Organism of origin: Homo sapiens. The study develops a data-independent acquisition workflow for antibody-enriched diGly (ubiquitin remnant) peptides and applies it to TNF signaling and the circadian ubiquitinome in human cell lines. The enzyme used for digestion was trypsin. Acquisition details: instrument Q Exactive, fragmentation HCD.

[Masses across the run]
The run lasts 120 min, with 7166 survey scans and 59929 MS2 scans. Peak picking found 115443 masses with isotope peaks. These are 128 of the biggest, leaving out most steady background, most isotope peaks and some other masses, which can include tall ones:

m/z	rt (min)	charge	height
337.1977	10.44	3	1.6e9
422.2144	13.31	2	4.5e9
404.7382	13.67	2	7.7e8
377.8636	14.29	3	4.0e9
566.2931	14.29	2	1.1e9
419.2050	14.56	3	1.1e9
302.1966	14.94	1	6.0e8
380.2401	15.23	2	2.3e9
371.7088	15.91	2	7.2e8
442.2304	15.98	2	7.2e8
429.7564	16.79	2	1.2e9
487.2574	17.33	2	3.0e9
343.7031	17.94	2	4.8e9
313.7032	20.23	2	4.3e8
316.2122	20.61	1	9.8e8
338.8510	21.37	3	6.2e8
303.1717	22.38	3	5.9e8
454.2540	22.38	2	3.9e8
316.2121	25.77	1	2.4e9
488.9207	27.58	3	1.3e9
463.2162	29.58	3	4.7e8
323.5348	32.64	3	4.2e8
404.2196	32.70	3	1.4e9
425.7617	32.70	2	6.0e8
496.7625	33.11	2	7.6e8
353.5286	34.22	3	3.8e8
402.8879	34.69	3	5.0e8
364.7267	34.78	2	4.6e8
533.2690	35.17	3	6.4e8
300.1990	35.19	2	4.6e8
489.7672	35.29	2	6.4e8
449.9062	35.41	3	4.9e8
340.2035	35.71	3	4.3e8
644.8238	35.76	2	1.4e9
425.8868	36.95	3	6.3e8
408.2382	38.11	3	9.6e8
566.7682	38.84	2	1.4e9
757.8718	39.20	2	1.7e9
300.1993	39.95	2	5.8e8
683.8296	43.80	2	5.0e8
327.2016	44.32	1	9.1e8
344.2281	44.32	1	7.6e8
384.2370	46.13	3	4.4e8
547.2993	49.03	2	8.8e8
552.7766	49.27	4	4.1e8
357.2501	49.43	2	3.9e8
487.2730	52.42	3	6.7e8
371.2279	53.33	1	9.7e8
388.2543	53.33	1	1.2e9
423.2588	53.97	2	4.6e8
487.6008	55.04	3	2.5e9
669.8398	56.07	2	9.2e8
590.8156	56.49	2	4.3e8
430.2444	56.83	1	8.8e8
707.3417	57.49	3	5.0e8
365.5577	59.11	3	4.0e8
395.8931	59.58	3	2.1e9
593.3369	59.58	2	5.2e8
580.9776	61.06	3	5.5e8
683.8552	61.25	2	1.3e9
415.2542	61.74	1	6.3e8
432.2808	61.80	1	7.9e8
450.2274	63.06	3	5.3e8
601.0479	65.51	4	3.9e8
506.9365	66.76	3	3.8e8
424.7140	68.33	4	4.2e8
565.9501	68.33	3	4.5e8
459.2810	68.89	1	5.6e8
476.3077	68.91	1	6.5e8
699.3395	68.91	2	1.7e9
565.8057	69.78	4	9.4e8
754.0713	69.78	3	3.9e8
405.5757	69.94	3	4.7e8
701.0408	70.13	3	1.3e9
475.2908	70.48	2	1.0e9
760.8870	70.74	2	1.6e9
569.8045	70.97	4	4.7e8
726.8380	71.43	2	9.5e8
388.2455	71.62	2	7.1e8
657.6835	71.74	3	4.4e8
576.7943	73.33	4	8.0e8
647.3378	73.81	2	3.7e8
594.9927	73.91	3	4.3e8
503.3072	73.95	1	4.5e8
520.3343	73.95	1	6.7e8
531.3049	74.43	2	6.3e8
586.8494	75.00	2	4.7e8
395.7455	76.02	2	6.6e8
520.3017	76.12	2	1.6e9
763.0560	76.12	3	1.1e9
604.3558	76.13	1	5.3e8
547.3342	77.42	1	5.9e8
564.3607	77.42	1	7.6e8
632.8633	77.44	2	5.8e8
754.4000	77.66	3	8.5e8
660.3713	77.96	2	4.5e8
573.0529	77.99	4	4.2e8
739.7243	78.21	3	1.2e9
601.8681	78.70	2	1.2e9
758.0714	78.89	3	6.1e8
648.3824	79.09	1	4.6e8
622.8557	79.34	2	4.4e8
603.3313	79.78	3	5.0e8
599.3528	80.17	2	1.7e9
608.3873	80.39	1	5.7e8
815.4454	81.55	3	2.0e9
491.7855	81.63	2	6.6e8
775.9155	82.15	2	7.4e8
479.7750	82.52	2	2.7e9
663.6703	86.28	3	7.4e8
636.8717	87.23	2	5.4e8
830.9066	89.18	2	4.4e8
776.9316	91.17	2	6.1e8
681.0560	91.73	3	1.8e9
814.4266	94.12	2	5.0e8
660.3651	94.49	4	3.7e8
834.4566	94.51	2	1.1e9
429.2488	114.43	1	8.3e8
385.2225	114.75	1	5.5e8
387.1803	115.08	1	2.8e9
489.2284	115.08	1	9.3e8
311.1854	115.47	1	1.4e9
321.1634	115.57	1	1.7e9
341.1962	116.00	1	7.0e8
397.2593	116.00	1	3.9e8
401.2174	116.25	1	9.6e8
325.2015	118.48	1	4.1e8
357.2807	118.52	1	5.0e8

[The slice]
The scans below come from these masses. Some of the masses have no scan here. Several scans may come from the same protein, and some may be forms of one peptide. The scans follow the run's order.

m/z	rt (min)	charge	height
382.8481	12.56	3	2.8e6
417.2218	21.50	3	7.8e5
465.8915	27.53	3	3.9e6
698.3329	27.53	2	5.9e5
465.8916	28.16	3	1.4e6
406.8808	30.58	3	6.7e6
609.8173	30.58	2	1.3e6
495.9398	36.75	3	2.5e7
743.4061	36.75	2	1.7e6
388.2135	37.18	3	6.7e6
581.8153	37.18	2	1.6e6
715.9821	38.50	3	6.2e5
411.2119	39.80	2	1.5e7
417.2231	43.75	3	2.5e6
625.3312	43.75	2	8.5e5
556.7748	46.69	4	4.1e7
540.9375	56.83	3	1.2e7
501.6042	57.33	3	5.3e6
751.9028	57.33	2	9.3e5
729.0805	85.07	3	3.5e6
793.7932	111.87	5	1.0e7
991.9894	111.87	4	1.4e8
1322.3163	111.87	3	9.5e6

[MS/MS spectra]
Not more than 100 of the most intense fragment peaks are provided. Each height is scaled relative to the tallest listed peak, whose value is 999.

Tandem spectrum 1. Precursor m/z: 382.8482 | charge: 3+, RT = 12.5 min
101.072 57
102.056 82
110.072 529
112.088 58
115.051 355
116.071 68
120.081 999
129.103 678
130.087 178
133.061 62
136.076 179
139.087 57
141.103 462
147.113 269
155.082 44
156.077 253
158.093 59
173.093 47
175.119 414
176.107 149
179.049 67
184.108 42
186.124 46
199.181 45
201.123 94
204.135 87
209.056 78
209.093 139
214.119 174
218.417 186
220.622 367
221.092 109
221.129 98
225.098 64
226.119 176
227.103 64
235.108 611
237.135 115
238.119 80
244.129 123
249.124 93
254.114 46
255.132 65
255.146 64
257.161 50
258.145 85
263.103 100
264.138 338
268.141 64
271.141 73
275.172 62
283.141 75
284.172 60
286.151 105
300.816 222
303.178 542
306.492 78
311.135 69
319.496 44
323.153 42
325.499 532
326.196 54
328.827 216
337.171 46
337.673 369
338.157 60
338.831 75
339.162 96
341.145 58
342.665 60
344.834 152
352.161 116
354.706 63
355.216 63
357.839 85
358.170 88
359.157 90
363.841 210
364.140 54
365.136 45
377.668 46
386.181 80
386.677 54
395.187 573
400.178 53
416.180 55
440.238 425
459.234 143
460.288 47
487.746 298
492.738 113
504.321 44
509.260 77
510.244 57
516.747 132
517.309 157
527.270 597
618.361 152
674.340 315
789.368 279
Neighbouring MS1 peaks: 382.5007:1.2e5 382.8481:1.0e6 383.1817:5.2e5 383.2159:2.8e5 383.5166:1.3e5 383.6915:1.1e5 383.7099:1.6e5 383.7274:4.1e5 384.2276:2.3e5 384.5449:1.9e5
What each peak is: 175.12 is y1 | 303.18 is y2 | 440.24 is y3 | 220.62 is y3^2+ | 527.27 is y4 | 264.14 is y4^2+ | 674.34 is y5 | 337.67 is y5^2+ | 789.37 is y6 | 395.19 is y6^2+ | 358.17 is b2 | 158.09 is y1-17 | 286.15 is y2-17 | 509.26 is y4-18 | 510.24 is y4-17 | 255.13 is y4-18^2+ | 386.18 is y6-18^2+ | 386.68 is y6-17^2+ | 341.15 is b2-17 | 101.07 is immonium Q | 110.07 is immonium H | 112.09 is immonium R-17 | 120.08 is immonium F
Top hit: DK(+114.04)DFSHQR - 99%

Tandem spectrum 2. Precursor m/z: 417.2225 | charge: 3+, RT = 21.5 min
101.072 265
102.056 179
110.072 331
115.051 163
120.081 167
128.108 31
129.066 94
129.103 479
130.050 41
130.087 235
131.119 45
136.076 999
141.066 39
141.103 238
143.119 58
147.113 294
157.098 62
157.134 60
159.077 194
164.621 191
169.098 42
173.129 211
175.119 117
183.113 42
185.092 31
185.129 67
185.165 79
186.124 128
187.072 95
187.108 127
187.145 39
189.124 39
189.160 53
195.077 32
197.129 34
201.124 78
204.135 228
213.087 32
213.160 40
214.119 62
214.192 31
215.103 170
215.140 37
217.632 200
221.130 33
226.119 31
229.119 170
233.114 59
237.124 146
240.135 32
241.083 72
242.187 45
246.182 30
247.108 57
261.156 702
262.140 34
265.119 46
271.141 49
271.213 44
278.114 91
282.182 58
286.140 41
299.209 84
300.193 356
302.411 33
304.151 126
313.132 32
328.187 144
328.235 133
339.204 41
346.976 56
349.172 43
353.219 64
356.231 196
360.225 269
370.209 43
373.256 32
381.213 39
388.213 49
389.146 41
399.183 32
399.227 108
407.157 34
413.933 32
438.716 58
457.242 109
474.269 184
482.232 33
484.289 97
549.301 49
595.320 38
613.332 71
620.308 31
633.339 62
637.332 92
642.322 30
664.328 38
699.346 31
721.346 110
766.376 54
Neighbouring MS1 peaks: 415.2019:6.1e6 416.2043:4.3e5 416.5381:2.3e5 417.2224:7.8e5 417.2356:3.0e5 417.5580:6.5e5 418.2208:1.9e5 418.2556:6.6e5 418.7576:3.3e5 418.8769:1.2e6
What each peak is: 147.11 is y1 | 204.14 is y2 | 261.16 is y3 | 360.23 is y4 | 474.27 is y5 | 637.33 is y6 | 766.38 is y7 | 356.23 is b2 | 484.29 is b3 | 613.33 is b4 | 129.10 is y1-18 | 130.09 is y1-17 | 186.12 is y2-18 | 187.11 is y2-17 | 457.24 is y5-17 | 620.31 is y6-17 | 438.72 is y8-18^2+ | 339.20 is b2-17 | 595.32 is b4-18 | 328.24 is a2 | 214.12 is int. VGG | 271.14 is int. NVG | 389.15 is int. EYN-18 | 407.16 is int. EYN | 101.07 is immonium Q | 102.06 is immonium E | 136.08 is immonium Y
Top hit: K(+114.04)LQEYNVGGK - 99%

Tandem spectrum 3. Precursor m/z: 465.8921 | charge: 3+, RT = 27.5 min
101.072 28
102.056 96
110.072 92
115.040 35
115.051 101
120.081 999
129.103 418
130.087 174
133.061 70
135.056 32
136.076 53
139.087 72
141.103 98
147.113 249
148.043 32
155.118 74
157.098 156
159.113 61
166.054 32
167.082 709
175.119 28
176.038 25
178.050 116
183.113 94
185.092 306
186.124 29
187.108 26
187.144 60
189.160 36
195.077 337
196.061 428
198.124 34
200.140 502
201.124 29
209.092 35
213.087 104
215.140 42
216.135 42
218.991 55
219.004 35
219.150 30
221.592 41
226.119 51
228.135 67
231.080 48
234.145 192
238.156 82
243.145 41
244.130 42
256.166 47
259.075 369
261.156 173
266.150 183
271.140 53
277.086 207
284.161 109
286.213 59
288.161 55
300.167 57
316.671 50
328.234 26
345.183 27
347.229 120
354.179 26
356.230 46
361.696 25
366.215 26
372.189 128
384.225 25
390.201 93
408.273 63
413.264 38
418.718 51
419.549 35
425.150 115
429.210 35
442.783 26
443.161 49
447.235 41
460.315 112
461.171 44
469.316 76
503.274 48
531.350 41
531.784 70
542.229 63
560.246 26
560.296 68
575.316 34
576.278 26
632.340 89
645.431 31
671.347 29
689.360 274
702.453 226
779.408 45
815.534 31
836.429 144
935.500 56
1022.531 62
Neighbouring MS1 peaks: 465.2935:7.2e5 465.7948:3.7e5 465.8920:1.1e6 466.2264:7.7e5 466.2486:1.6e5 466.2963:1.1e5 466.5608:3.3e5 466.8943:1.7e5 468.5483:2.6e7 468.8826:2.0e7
What each peak is: 147.11 is y1 | 261.16 is y2 | 390.20 is y3 | 632.34 is y4 | 316.67 is y4^2+ | 689.36 is y5 | 345.18 is y5^2+ | 836.43 is y6 | 418.72 is y6^2+ | 935.50 is y7 | 1022.53 is y8 | 560.30 is y9^2+ | 277.09 is b2 | 461.17 is b4 | 560.25 is b5 | 129.10 is y1-18 | 130.09 is y1-17 | 243.15 is y2-18 | 244.13 is y2-17 | 372.19 is y3-18 | 671.35 is y5-18 | 213.09 is b2-64 | 259.08 is b2-18 | 443.16 is b4-18 | 542.23 is b5-18 | 102.06 is a1 | 266.15 is int. PSV-18 | 284.16 is int. PSV | 429.21 is int. GK(+114.04)E | 447.24 is int. FGK(+114.04) | 576.28 is int. FGK(+114.04)E | 120.08 is immonium F
Top hit: EM(+15.99)PSVFGK(+114.04)ENK - 99%

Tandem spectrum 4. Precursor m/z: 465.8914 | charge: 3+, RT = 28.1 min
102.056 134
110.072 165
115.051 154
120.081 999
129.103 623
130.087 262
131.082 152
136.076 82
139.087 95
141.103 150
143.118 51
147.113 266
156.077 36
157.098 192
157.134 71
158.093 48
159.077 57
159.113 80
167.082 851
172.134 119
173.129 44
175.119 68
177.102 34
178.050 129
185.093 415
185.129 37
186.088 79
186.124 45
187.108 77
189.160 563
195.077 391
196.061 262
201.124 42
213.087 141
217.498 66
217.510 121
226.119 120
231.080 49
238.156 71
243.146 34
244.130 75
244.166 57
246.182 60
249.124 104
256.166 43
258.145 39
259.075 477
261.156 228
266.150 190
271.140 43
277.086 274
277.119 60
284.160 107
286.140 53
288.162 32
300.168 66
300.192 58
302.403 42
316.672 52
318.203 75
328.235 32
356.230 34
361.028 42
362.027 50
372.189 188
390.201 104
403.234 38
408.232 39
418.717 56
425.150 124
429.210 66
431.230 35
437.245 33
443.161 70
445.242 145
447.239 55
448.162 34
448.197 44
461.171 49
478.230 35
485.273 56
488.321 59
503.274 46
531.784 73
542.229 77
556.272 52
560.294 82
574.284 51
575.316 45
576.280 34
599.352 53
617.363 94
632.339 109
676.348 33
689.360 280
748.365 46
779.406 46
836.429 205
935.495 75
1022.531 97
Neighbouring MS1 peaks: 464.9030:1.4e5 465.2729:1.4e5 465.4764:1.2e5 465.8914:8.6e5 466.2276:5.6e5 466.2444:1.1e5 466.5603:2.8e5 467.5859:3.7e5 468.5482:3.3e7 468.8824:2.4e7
The same precursor as scan 3. Shared peaks include that scan's y4, y4^2+, y5, y6, y6^2+, y7, y8 and y9^2+.
What each peak is: 147.11 is y1 | 261.16 is y2 | 131.08 is y2^2+ | 390.20 is y3 | 632.34 is y4 | 316.67 is y4^2+ | 689.36 is y5 | 836.43 is y6 | 418.72 is y6^2+ | 935.50 is y7 | 1022.53 is y8 | 560.29 is y9^2+ | 277.09 is b2 | 461.17 is b4 | 129.10 is y1-18 | 130.09 is y1-17 | 243.15 is y2-18 | 244.13 is y2-17 | 372.19 is y3-18 | 213.09 is b2-64 | 259.08 is b2-18 | 443.16 is b4-18 | 542.23 is b5-18 | 102.06 is a1 | 266.15 is int. PSV-18 | 284.16 is int. PSV | 429.21 is int. GK(+114.04)E | 431.23 is int. PSVF | 447.24 is int. FGK(+114.04) | 576.28 is int. FGK(+114.04)E | 120.08 is immonium F
Top hit: EM(+15.99)PSVFGK(+114.04)ENK - 99%

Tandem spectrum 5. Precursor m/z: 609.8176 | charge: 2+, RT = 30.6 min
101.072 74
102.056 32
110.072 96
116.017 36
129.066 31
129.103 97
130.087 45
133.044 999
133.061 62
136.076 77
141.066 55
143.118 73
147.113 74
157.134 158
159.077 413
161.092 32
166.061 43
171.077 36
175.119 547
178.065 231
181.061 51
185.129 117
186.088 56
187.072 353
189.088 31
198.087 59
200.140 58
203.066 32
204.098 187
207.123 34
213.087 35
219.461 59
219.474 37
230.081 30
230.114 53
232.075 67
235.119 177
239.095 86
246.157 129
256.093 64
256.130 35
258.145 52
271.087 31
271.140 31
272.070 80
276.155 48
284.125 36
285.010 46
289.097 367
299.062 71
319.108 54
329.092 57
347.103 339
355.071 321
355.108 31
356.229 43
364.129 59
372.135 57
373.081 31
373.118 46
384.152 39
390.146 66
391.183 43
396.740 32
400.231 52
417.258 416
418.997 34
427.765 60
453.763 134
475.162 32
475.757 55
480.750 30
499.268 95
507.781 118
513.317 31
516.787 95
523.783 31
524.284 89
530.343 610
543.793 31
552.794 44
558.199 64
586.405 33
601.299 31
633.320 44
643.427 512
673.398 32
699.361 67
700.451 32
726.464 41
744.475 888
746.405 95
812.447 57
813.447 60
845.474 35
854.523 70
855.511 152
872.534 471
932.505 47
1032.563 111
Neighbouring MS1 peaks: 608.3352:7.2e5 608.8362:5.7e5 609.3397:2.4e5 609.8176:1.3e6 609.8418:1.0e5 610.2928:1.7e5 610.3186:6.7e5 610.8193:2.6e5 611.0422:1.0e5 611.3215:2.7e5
What each peak is: 175.12 is y1 | 417.26 is y2 | 530.34 is y3 | 643.43 is y4 | 744.48 is y5 | 872.53 is y6 | 1032.56 is y7 | 516.79 is y7^2+ | 187.07 is b2 | 347.10 is b3 | 475.16 is b4 | 400.23 is y2-17 | 513.32 is y3-17 | 726.46 is y5-18 | 854.52 is y6-18 | 855.51 is y6-17 | 427.77 is y6-18^2+ | 507.78 is y7-18^2+ | 543.79 is y8-17^2+ | 329.09 is b3-18 | 558.20 is b5-18 | 159.08 is a2 | 319.11 is a3 | 230.11 is int. QT | 232.08 is int. AC(+57.02) | 289.10 is int. C(+57.02)Q | 356.23 is int. LK(+114.04) | 372.14 is int. C(+57.02)QT-18 | 390.15 is int. C(+57.02)QT | 101.07 is immonium Q | 133.04 is immonium C(cam)
Top hit: DAC(+57.02)QTLLK(+114.04)R - 99%

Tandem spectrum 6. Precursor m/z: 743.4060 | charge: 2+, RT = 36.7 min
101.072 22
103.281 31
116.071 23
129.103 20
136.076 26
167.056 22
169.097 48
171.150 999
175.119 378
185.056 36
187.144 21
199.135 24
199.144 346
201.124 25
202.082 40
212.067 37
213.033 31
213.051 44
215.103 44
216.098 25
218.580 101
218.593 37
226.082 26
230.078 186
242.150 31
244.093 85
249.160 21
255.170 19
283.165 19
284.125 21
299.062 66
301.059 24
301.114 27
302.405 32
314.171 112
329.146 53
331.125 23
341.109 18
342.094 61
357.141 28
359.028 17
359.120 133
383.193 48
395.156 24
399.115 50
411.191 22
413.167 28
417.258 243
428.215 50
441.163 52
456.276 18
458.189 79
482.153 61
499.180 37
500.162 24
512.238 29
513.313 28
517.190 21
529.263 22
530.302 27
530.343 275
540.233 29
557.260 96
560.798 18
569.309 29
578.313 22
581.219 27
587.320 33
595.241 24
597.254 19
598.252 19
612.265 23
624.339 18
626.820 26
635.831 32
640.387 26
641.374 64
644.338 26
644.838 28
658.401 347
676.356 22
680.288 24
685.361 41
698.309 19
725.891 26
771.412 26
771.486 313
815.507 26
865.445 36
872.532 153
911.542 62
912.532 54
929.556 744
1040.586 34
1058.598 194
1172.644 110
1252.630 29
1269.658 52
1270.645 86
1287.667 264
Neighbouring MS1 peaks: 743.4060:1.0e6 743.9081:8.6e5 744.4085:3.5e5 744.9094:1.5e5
What each peak is: 175.12 is y1 | 417.26 is y2 | 530.34 is y3 | 658.40 is y4 | 771.49 is y5 | 872.53 is y6 | 929.56 is y7 | 1058.60 is y8 | 1172.64 is y9 | 1287.67 is y10 | 644.34 is y10^2+ | 199.14 is b2 | 314.17 is b3 | 428.22 is b4 | 557.26 is b5 | 513.31 is y3-17 | 640.39 is y4-18 | 641.37 is y4-17 | 911.54 is y7-18 | 912.53 is y7-17 | 456.28 is y7-18^2+ | 1040.59 is y8-18 | 578.31 is y9-17^2+ | 1269.66 is y10-18 | 1270.65 is y10-17 | 635.83 is y10-17^2+ | 685.36 is y11-17^2+ | 411.19 is b4-17 | 540.23 is b5-17 | 597.25 is b6-17 | 171.15 is a2 | 529.26 is a5 | 202.08 is int. DN-28 | 215.10 is int. VD | 216.10 is int. NE-28 | 226.08 is int. NE-18 | 230.08 is int. DN | 242.15 is int. LQ | 244.09 is int. NE | 301.11 is int. NEG | 329.15 is int. VDN | 341.11 is int. DNE-18 | 359.12 is int. DNE | 458.19 is int. VDNE | 101.07 is immonium Q | 644.84 is y10^2+ iso1
Top hit: VVDNEGTLQLK(+114.04)R - 99%

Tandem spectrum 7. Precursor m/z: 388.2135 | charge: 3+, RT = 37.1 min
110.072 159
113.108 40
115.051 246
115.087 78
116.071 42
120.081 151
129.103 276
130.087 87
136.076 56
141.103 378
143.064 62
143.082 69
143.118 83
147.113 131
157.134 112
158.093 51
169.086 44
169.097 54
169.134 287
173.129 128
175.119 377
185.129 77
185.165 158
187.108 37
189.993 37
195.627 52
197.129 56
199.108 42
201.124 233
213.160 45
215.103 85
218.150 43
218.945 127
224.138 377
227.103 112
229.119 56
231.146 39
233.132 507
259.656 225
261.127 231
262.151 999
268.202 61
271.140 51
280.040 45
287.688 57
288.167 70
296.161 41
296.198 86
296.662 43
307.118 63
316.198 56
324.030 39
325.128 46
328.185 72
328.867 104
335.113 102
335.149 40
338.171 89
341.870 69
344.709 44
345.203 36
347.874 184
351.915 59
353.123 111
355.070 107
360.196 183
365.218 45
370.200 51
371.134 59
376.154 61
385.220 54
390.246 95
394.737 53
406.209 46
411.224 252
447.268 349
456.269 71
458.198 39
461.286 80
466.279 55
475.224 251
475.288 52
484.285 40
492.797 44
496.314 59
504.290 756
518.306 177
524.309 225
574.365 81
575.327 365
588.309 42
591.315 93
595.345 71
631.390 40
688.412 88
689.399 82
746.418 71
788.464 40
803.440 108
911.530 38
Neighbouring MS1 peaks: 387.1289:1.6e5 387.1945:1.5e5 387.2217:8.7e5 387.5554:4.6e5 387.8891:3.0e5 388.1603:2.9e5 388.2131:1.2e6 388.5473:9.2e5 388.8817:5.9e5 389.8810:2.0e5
What each peak is: 175.12 is y1 | 262.15 is y2 | 504.29 is y3 | 575.33 is y4 | 288.17 is y4^2+ | 688.41 is y5 | 344.71 is y5^2+ | 803.44 is y6 | 261.13 is b2 | 360.20 is b3 | 475.22 is b4 | 588.31 is b5 | 158.09 is y1-17 | 197.13 is b2-64 | 296.20 is b3-64 | 411.22 is b4-64 | 524.31 is b5-64 | 595.35 is b6-64 | 233.13 is a2 | 328.19 is int. LVD
Top hit: M(+15.99)LVDLAK(+114.04)SR - 99%

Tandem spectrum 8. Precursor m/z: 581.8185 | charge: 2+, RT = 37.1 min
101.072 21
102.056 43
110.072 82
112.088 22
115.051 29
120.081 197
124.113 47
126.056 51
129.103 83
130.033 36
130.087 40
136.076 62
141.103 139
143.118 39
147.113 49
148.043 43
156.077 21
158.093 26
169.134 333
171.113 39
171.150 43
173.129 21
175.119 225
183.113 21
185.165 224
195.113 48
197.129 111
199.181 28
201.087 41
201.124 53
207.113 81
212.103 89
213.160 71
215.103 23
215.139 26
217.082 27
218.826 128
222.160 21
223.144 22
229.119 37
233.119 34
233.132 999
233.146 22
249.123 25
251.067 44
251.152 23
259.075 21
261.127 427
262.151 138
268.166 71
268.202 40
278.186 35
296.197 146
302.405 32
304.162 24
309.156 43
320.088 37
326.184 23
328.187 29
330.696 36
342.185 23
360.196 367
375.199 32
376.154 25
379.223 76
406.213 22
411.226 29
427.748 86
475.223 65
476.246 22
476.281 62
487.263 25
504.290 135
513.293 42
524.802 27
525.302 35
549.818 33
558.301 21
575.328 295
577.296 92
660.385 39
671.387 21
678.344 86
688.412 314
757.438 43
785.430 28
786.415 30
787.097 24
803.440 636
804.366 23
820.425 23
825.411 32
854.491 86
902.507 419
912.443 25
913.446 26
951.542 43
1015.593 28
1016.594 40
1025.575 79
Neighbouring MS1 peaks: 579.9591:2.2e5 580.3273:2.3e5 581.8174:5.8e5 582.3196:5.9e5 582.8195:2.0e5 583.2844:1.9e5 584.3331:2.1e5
Same neutral mass as scan 7, in a different charge state and at about the same time. Shared peaks include that scan's b3, b4, y1, y2, y3, y4, y5 and y6.
What each peak is: 175.12 is y1 | 262.15 is y2 | 504.29 is y3 | 575.33 is y4 | 688.41 is y5 | 803.44 is y6 | 902.51 is y7 | 1015.59 is y8 | 261.13 is b2 | 360.20 is b3 | 475.22 is b4 | 158.09 is y1-17 | 487.26 is y3-17 | 558.30 is y4-17 | 671.39 is y5-17 | 785.43 is y6-18 | 786.42 is y6-17 | 197.13 is b2-64 | 296.20 is b3-64 | 342.19 is b3-18 | 411.23 is b4-64 | 233.13 is a2 | 549.82 is prec-64^2+ | 185.17 is int. LV-28 | 201.12 is int. DL-28 | 213.16 is int. LV | 215.10 is int. VD | 229.12 is int. DL | 328.19 is int. LVD | 112.09 is immonium R-17
Top hit: M(+15.99)LVDLAK(+114.04)SR - 99%

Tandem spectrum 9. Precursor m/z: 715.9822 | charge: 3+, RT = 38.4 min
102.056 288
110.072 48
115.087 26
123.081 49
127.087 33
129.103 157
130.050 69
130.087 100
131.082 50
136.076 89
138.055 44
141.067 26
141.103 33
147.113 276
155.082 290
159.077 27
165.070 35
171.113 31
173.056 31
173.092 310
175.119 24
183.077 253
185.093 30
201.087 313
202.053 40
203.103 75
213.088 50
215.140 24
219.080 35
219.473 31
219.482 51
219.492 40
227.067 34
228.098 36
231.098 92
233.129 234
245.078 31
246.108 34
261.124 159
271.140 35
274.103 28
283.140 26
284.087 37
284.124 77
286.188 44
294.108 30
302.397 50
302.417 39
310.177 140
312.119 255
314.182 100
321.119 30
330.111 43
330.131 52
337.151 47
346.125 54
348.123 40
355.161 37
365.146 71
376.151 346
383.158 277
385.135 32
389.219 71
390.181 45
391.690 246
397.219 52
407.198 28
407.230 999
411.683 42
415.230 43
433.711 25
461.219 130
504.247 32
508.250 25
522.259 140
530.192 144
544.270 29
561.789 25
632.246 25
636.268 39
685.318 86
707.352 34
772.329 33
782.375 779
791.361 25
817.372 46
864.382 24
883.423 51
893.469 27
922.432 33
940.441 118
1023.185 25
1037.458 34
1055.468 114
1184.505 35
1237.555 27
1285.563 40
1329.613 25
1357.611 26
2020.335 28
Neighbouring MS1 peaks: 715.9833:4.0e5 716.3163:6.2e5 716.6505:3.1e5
What each peak is: 147.11 is y1 | 310.18 is y2 | 407.23 is y3 | 522.26 is y4 | 685.32 is y5 | 782.38 is y6 | 391.69 is y6^2+ | 883.42 is y7 | 940.44 is y8 | 1055.47 is y9 | 1184.51 is y10 | 1285.56 is y11 | 201.09 is b2 | 330.13 is b3 | 129.10 is y1-18 | 130.09 is y1-17 | 389.22 is y3-18 | 504.25 is y4-18 | 922.43 is y8-18 | 1037.46 is y9-18 | 791.36 is y13-17^2+ | 864.38 is y14-18^2+ | 183.08 is b2-18 | 312.12 is b3-18 | 383.16 is b4-18 | 530.19 is b5-18 | 772.33 is b6-18 | 102.06 is a1 | 173.09 is a2 | 131.08 is int. GT-28 | 141.07 is int. GT-18 | 159.08 is int. GT | 173.06 is int. DG | 185.09 is int. DP-28 | 203.10 is int. TE-28 | 213.09 is int. DP | 219.08 is int. AM(+15.99) | 227.07 is int. ED-18 | 231.10 is int. TE | 233.13 is int. PY-28 | 245.08 is int. ED | 261.12 is int. PY | 274.10 is int. DGT | 286.19 is int. K(+114.04)A-28 | 314.18 is int. K(+114.04)A | 330.11 is int. EAM(+15.99)-18 | 346.13 is int. TED | 348.12 is int. EAM(+15.99) | 376.15 is int. PYD | 390.18 is int. M(+15.99)K(+114.04) | 397.22 is int. K(+114.04)AT-18 | 415.23 is int. K(+114.04)AT | 461.22 is int. AM(+15.99)K(+114.04) | 544.27 is int. K(+114.04)ATE | 636.27 is int. PYDPY | 136.08 is immonium Y
Top hit: EAEAM(+15.99)K(+114.04)ATEDGTPYDPYK - 99%

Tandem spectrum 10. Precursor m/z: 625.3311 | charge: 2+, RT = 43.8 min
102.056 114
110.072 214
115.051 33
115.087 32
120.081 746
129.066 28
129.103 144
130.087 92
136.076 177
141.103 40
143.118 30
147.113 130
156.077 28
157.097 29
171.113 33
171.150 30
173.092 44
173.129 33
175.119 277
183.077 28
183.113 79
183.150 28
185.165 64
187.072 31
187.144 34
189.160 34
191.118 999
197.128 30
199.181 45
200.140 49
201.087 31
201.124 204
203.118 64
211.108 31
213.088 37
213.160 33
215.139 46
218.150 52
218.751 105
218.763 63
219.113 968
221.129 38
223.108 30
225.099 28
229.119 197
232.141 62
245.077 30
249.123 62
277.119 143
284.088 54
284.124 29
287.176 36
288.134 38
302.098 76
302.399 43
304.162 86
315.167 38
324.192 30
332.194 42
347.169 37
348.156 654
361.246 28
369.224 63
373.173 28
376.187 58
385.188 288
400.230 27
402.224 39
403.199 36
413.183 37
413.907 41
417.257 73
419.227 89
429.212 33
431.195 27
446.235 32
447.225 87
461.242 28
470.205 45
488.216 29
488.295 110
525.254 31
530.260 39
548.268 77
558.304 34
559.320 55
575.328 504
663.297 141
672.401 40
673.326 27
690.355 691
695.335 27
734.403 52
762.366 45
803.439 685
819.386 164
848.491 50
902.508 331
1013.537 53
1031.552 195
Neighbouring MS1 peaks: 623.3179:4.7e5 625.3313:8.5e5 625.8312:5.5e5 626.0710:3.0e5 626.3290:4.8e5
What each peak is: 175.12 is y1 | 417.26 is y2 | 488.30 is y3 | 575.33 is y4 | 690.36 is y5 | 803.44 is y6 | 402.22 is y6^2+ | 902.51 is y7 | 1031.55 is y8 | 219.11 is b2 | 348.16 is b3 | 447.23 is b4 | 762.37 is b7 | 400.23 is y2-17 | 558.30 is y4-17 | 673.33 is y5-17 | 1013.54 is y8-18 | 429.21 is b4-18 | 191.12 is a2 | 419.23 is a4 | 185.17 is int. VL-28 | 201.12 is int. EV-28 | 211.11 is int. EV-18 | 213.16 is int. VL | 229.12 is int. EV | 249.12 is int. FE-28 | 277.12 is int. FE | 376.19 is int. FEV | 102.06 is immonium E | 120.08 is immonium F
Top hit: AFEVLDSAK(+114.04)R - 99%

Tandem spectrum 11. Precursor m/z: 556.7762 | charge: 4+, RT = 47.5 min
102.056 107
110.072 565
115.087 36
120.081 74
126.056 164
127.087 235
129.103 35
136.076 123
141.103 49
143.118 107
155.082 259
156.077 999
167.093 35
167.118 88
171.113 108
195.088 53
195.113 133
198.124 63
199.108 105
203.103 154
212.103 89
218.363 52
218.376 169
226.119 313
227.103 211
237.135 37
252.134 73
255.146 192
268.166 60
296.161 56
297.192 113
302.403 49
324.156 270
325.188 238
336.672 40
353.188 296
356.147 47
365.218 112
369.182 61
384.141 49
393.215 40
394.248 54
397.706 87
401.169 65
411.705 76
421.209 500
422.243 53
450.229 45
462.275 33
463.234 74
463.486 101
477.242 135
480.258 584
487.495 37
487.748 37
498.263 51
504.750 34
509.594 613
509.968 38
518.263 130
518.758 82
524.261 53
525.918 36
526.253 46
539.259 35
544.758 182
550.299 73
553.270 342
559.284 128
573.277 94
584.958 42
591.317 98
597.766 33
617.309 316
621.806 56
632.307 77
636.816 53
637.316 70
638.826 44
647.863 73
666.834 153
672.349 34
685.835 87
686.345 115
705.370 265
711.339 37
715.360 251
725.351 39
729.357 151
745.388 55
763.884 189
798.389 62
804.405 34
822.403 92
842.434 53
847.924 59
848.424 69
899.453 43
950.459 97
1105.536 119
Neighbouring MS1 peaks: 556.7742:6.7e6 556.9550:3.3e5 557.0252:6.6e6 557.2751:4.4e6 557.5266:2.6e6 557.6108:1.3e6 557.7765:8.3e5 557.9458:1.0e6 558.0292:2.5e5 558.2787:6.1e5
What each peak is: no assignments
Top hit: unassigned

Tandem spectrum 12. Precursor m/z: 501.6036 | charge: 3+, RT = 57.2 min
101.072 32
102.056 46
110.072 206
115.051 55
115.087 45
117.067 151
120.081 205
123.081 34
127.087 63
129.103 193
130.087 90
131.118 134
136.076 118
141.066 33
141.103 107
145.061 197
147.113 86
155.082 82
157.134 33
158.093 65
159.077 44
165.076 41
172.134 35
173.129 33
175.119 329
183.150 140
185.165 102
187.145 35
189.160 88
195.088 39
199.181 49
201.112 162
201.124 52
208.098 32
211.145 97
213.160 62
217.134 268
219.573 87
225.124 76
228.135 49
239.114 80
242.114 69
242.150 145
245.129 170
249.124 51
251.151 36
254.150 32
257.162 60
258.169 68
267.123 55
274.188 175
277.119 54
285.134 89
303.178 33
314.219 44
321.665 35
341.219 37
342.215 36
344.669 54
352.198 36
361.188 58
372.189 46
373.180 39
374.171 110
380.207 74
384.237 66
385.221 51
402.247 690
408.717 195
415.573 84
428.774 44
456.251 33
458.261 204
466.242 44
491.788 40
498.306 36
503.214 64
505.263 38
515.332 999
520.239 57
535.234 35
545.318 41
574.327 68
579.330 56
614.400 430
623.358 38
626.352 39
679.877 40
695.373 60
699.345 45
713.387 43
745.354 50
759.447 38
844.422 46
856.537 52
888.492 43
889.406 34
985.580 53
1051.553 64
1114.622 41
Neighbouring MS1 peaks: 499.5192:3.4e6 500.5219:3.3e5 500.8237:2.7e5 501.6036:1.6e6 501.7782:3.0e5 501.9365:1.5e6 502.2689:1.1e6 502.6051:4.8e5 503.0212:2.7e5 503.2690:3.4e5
What each peak is: 175.12 is y1 | 274.19 is y2 | 402.25 is y3 | 515.33 is y4 | 258.17 is y4^2+ | 614.40 is y5 | 856.54 is y6 | 428.77 is y6^2+ | 985.58 is y7 | 1114.62 is y8 | 679.88 is y10^2+ | 145.06 is b2 | 242.11 is b3 | 889.41 is b7 | 158.09 is y1-17 | 257.16 is y2-17 | 384.24 is y3-18 | 385.22 is y3-17 | 498.31 is y4-17 | 117.07 is a2 | 127.09 is int. GP-28 | 155.08 is int. GP | 185.17 is int. VI-28 | 213.16 is int. VI | 217.13 is int. PF-28 | 228.14 is int. QV | 242.15 is int. IQ | 245.13 is int. PF | 249.12 is int. FE-28 | 277.12 is int. FE | 314.22 is int. K(+114.04)V-28 | 341.22 is int. VIQ | 342.22 is int. K(+114.04)V | 372.19 is int. EK(+114.04) | 374.17 is int. PFE | 503.21 is int. PFEE | 745.35 is int. PFEEK(+114.04) | 844.42 is int. PFEEK(+114.04)V | 101.07 is immonium Q | 102.06 is immonium E | 120.08 is immonium F
Top hit: SGPFEEK(+114.04)VIQVR - 99%

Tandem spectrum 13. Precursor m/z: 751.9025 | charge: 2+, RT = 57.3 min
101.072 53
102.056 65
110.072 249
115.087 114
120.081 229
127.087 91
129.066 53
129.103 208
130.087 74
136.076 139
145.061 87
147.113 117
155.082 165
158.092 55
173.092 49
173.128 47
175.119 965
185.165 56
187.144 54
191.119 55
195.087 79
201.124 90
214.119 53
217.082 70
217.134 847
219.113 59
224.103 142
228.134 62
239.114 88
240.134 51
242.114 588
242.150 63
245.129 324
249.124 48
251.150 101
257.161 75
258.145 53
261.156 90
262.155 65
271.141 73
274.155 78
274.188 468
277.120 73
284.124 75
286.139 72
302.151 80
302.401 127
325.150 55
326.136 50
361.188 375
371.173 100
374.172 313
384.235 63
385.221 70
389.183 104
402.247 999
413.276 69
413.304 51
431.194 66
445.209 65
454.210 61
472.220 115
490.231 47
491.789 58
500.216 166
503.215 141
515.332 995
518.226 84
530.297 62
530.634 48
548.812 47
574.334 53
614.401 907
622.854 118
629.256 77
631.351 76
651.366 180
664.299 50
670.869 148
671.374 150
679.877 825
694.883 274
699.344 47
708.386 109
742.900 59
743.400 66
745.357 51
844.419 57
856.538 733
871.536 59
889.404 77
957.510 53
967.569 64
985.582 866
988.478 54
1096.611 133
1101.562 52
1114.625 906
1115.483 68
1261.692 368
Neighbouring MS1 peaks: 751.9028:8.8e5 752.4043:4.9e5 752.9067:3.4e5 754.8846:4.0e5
The same neutral mass as scan 12, in a different charge state and at about the same time. The peaks in common include that scan's y2, y3, y4, y5, y6, y7, y8 and y10^2+.
What each peak is: 175.12 is y1 | 274.19 is y2 | 402.25 is y3 | 515.33 is y4 | 614.40 is y5 | 856.54 is y6 | 985.58 is y7 | 1114.63 is y8 | 1261.69 is y9 | 631.35 is y9^2+ | 679.88 is y10^2+ | 708.39 is y11^2+ | 145.06 is b2 | 242.11 is b3 | 389.18 is b4 | 518.23 is b5 | 889.40 is b7 | 445.21 is b7^2+ | 988.48 is b8 | 1101.56 is b9 | 158.09 is y1-17 | 257.16 is y2-17 | 384.24 is y3-18 | 385.22 is y3-17 | 967.57 is y7-18 | 1096.61 is y8-18 | 548.81 is y8-18^2+ | 670.87 is y10-18^2+ | 224.10 is b3-18 | 371.17 is b4-18 | 500.22 is b5-18 | 629.26 is b6-18 | 214.12 is a3 | 361.19 is a4 | 490.23 is a5 | 742.90 is prec-18^2+ | 127.09 is int. GP-28 | 155.08 is int. GP | 217.13 is int. PF-28 | 228.13 is int. QV | 242.15 is int. IQ | 245.13 is int. PF | 249.12 is int. FE-28 | 277.12 is int. FE | 302.15 is int. GPF | 374.17 is int. PFE | 431.19 is int. GPFE | 503.22 is int. PFEE | 745.36 is int. PFEEK(+114.04) | 844.42 is int. PFEEK(+114.04)V | 101.07 is immonium Q | 102.06 is immonium E | 120.08 is immonium F | 671.37 is y10-18^2+ iso1 | 743.40 is prec-18^2+ iso1
Top hit: SGPFEEK(+114.04)VIQVR - 99%

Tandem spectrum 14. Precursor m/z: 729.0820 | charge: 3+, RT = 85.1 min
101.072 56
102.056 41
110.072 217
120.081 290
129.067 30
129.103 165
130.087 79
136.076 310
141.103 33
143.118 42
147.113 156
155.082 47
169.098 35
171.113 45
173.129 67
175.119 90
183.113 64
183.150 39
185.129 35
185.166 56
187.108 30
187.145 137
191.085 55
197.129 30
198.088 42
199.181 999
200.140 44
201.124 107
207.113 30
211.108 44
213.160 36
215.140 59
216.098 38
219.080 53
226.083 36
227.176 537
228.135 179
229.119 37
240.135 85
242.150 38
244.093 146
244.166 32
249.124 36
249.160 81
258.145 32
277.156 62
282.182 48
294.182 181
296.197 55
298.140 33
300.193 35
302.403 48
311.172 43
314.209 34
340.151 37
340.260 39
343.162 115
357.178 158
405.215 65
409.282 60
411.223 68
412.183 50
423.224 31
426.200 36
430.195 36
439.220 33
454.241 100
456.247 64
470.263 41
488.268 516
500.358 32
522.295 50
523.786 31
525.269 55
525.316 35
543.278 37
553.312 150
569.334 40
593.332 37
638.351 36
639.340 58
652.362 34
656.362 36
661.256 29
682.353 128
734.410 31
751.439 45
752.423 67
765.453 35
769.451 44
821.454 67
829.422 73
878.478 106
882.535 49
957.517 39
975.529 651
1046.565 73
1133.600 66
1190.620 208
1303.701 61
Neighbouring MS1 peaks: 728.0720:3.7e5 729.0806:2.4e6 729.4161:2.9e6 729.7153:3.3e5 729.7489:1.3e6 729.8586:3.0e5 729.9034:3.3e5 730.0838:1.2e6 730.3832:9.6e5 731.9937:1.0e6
What each peak is: 147.11 is y1 | 294.18 is y2 | 423.22 is y3 | 522.30 is y4 | 821.45 is y6 | 878.48 is y7 | 975.53 is y8 | 488.27 is y8^2+ | 1046.57 is y9 | 523.79 is y9^2+ | 1133.60 is y10 | 1190.62 is y11 | 1303.70 is y12 | 652.36 is y12^2+ | 227.18 is b2 | 340.26 is b3 | 769.45 is b7 | 882.54 is b8 | 129.10 is y1-18 | 130.09 is y1-17 | 277.16 is y2-17 | 405.22 is y3-18 | 957.52 is y8-18 | 751.44 is b7-18 | 199.18 is a2 | 141.10 is int. AP-28 | 143.12 is int. LG-28 | 155.08 is int. PG | 169.10 is int. AP | 171.11 is int. LG | 173.13 is int. SL-28 | 183.11 is int. SL-18 | 187.11 is int. VS | 198.09 is int. GSA-18 | 200.14 is int. LN-28 | 201.12 is int. SL | 211.11 is int. EV-18 | 216.10 is int. GSA | 226.08 is int. NE-18 | 228.14 is int. LN | 229.12 is int. EV | 240.14 is int. LGS-18 | 244.09 is int. NE | 258.15 is int. LGS | 282.18 is int. VSL-18 | 296.20 is int. SLL-18 | 300.19 is int. VSL | 314.21 is int. SLL | 343.16 is int. NEV | 357.18 is int. LNE | 430.20 is int. NEVS | 454.24 is int. PGGK(+114.04) | 456.25 is int. LNEV | 470.26 is int. ILNE | 553.31 is int. PGGK(+114.04)V | 682.35 is int. PGGK(+114.04)VE | 102.06 is immonium E | 120.08 is immonium F
Top hit: LILNEVSLLGSAPGGK(+114.04)VEFK - 99%

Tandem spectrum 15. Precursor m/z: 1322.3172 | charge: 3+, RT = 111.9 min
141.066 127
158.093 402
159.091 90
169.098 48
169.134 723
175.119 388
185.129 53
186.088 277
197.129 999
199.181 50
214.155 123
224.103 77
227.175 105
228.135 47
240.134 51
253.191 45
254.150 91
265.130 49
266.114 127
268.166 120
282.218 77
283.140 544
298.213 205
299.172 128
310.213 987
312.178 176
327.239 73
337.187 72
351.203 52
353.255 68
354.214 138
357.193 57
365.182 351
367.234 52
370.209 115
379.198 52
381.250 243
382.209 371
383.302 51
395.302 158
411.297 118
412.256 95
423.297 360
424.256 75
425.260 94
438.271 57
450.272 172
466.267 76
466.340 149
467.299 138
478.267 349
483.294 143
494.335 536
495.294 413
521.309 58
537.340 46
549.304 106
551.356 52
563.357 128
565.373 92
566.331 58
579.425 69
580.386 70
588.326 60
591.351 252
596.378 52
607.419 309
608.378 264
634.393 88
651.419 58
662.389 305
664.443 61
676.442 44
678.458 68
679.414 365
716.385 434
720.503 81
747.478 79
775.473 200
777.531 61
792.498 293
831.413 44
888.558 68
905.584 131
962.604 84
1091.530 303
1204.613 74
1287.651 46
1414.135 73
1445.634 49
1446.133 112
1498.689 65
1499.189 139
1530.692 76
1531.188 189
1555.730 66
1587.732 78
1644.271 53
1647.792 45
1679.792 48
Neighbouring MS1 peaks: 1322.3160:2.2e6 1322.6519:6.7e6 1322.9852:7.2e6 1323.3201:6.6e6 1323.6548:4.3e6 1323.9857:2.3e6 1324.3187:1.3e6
What each peak is: 175.12 is y1 | 312.18 is y2 | 425.26 is y3 | 588.33 is y4 | 716.39 is y5 | 831.41 is y6 | 1091.53 is y8 | 1204.61 is y9 | 1445.63 is y22^2+ | 1530.69 is y24^2+ | 186.09 is b2 | 283.14 is b3 | 382.21 is b4 | 495.29 is b5 | 608.38 is b6 | 679.41 is b7 | 792.50 is b8 | 905.58 is b9 | 962.60 is b10 | 1287.65 is y10-64 | 1498.69 is y24-64^2+ | 265.13 is b3-18 | 266.11 is b3-17 | 365.18 is b4-17 | 478.27 is b5-17 | 591.35 is b6-17 | 662.39 is b7-17 | 775.47 is b8-17 | 888.56 is b9-17 | 158.09 is a2 | 354.21 is a4 | 467.30 is a5 | 580.39 is a6 | 651.42 is a7 | 169.10 is int. AP | 169.13 is int. PV-28 | 185.13 is int. LA | 197.13 is int. PV | 199.18 is int. LL-28 | 227.18 is int. LL | 228.14 is int. IN | 268.17 is int. APV | 298.21 is int. LLA | 310.21 is int. PVL | 357.19 is int. GIW | 381.25 is int. APVL | 411.30 is int. LLAL | 423.30 is int. PVLL | 494.34 is int. PVLLA | 607.42 is int. PVLLAL | 159.09 is immonium W | 1446.13 is y22^2+ iso1 | 1499.19 is y24-64^2+ iso1 | 1531.19 is y24^2+ iso1
Top hit: NAPVLLALLGIWYINC(+57.02)FGC(+57.02)ETHAM(+15.99)LPYDQYLHR - 99%

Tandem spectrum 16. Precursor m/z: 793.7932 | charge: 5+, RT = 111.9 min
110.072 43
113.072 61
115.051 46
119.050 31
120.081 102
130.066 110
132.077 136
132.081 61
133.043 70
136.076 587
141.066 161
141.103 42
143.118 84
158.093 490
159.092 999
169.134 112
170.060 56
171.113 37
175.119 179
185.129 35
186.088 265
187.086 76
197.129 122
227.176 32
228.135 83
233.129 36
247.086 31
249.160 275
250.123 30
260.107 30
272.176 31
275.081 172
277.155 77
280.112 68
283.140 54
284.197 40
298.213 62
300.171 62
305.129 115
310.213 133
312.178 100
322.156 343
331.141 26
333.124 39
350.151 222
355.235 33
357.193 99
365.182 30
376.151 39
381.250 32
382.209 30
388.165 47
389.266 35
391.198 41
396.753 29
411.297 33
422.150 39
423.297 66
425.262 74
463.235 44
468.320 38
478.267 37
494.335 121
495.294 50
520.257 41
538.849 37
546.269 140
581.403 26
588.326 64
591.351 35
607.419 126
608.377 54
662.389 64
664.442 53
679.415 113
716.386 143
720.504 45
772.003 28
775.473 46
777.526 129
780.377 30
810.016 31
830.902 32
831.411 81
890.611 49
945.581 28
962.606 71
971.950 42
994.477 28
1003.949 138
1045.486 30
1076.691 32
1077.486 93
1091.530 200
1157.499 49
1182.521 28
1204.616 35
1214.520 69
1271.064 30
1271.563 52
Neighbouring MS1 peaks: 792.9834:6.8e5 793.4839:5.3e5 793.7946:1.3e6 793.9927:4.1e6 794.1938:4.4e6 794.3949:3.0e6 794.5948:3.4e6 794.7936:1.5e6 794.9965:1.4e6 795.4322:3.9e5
Same neutral mass as scan 15, at another charge and at about the same time. The peaks in common include scan 15's y1, y2, y3, y4, y5, y6, y8 and y9.
What each peak is: 175.12 is y1 | 312.18 is y2 | 425.26 is y3 | 588.33 is y4 | 716.39 is y5 | 831.41 is y6 | 994.48 is y7 | 1091.53 is y8 | 546.27 is y8^2+ | 1204.62 is y9 | 780.38 is y12^2+ | 830.90 is y13^2+ | 1003.95 is y16^2+ | 1077.49 is y17^2+ | 1157.50 is y18^2+ | 772.00 is y18^3+ | 1214.52 is y19^2+ | 810.02 is y19^3+ | 1271.06 is y20^2+ | 186.09 is b2 | 283.14 is b3 | 382.21 is b4 | 495.29 is b5 | 608.38 is b6 | 679.42 is b7 | 962.61 is b10 | 971.95 is y16-64^2+ | 1045.49 is y17-64^2+ | 1182.52 is y19-64^2+ | 365.18 is b4-17 | 478.27 is b5-17 | 591.35 is b6-17 | 662.39 is b7-17 | 775.47 is b8-17 | 945.58 is b10-17 | 158.09 is a2 | 143.12 is int. LG-28 | 169.13 is int. PV-28 | 171.11 is int. LG | 185.13 is int. LA | 197.13 is int. PV | 227.18 is int. LL | 228.14 is int. IN | 247.09 is int. NC(+57.02)-28 | 249.16 is int. YI-28 | 272.18 is int. IW-28 | 275.08 is int. NC(+57.02) | 277.16 is int. YI | 284.20 is int. LLG | 298.21 is int. LLA | 300.17 is int. IW | 310.21 is int. PVL | 322.16 is int. WY-28 | 350.15 is int. WY | 355.24 is int. ALLG | 357.19 is int. GIW | 376.15 is int. PYD | 381.25 is int. APVL | 388.17 is int. INC(+57.02) | 391.20 is int. YIN | 411.30 is int. LLAL | 422.15 is int. NC(+57.02)F | 423.30 is int. PVLL | 463.24 is int. IWY | 494.34 is int. PVLLA | 520.26 is int. GIWY | 607.42 is int. PVLLAL | 110.07 is immonium H | 120.08 is immonium F | 133.04 is immonium C(cam) | 136.08 is immonium Y | 159.09 is immonium W | 1271.56 is y20^2+ iso1
Top hit: NAPVLLALLGIWYINC(+57.02)FGC(+57.02)ETHAM(+15.99)LPYDQYLHR - 99%

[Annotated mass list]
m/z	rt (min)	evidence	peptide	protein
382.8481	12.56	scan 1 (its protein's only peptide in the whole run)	DK(+114.04)DFSHQR	BMP5 (rests on one peptide)
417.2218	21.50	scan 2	K(+114.04)LQEYNVGGK	BAG6
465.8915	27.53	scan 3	EM(+15.99)PSVFGK(+114.04)ENK	EHD2 (or a close relative)
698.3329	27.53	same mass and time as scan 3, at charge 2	EM(+15.99)PSVFGK(+114.04)ENK	EHD2 (or a close relative)
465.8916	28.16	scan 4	EM(+15.99)PSVFGK(+114.04)ENK	EHD2 (or a close relative)
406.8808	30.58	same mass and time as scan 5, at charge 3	DAC(+57.02)QTLLK(+114.04)R	AOX1
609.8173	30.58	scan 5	DAC(+57.02)QTLLK(+114.04)R	AOX1
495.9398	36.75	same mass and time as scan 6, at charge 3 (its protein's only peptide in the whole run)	VVDNEGTLQLK(+114.04)R	WDR13 (rests on one peptide)
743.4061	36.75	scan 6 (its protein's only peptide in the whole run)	VVDNEGTLQLK(+114.04)R	WDR13 (rests on one peptide)
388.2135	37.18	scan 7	M(+15.99)LVDLAK(+114.04)SR	GPI
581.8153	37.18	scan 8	M(+15.99)LVDLAK(+114.04)SR	GPI
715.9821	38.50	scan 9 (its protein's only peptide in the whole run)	EAEAM(+15.99)K(+114.04)ATEDGTPYDPYK	OSBP (rests on one peptide)
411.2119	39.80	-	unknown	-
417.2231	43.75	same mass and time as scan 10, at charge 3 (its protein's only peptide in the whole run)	AFEVLDSAK(+114.04)R	EFCAB2 (rests on one peptide)
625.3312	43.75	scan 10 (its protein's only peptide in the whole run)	AFEVLDSAK(+114.04)R	EFCAB2 (rests on one peptide)
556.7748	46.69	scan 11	unknown	-
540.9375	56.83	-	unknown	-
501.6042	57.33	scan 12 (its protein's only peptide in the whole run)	SGPFEEK(+114.04)VIQVR	MRPL2 (rests on one peptide)
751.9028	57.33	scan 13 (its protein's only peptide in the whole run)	SGPFEEK(+114.04)VIQVR	MRPL2 (rests on one peptide)
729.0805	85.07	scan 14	LILNEVSLLGSAPGGK(+114.04)VEFK	AOX1
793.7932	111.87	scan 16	NAPVLLALLGIWYINC(+57.02)FGC(+57.02)ETHAM(+15.99)LPYDQYLHR	GPI
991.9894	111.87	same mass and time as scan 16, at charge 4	NAPVLLALLGIWYINC(+57.02)FGC(+57.02)ETHAM(+15.99)LPYDQYLHR	GPI
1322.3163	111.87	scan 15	NAPVLLALLGIWYINC(+57.02)FGC(+57.02)ETHAM(+15.99)LPYDQYLHR	GPI

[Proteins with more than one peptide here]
- Scans 5 and 14: 2 peptides of Aldehyde oxidase (AOX1, Q06278). These scans cover residues 496-515 and 1101-1109 of its 1338 residues.
- Scans 7, 8, 15 and 16: 2 peptides of Glucose-6-phosphate isomerase (GPI, P06744). These scans cover residues 67-75 and 315-347 of its 558 residues.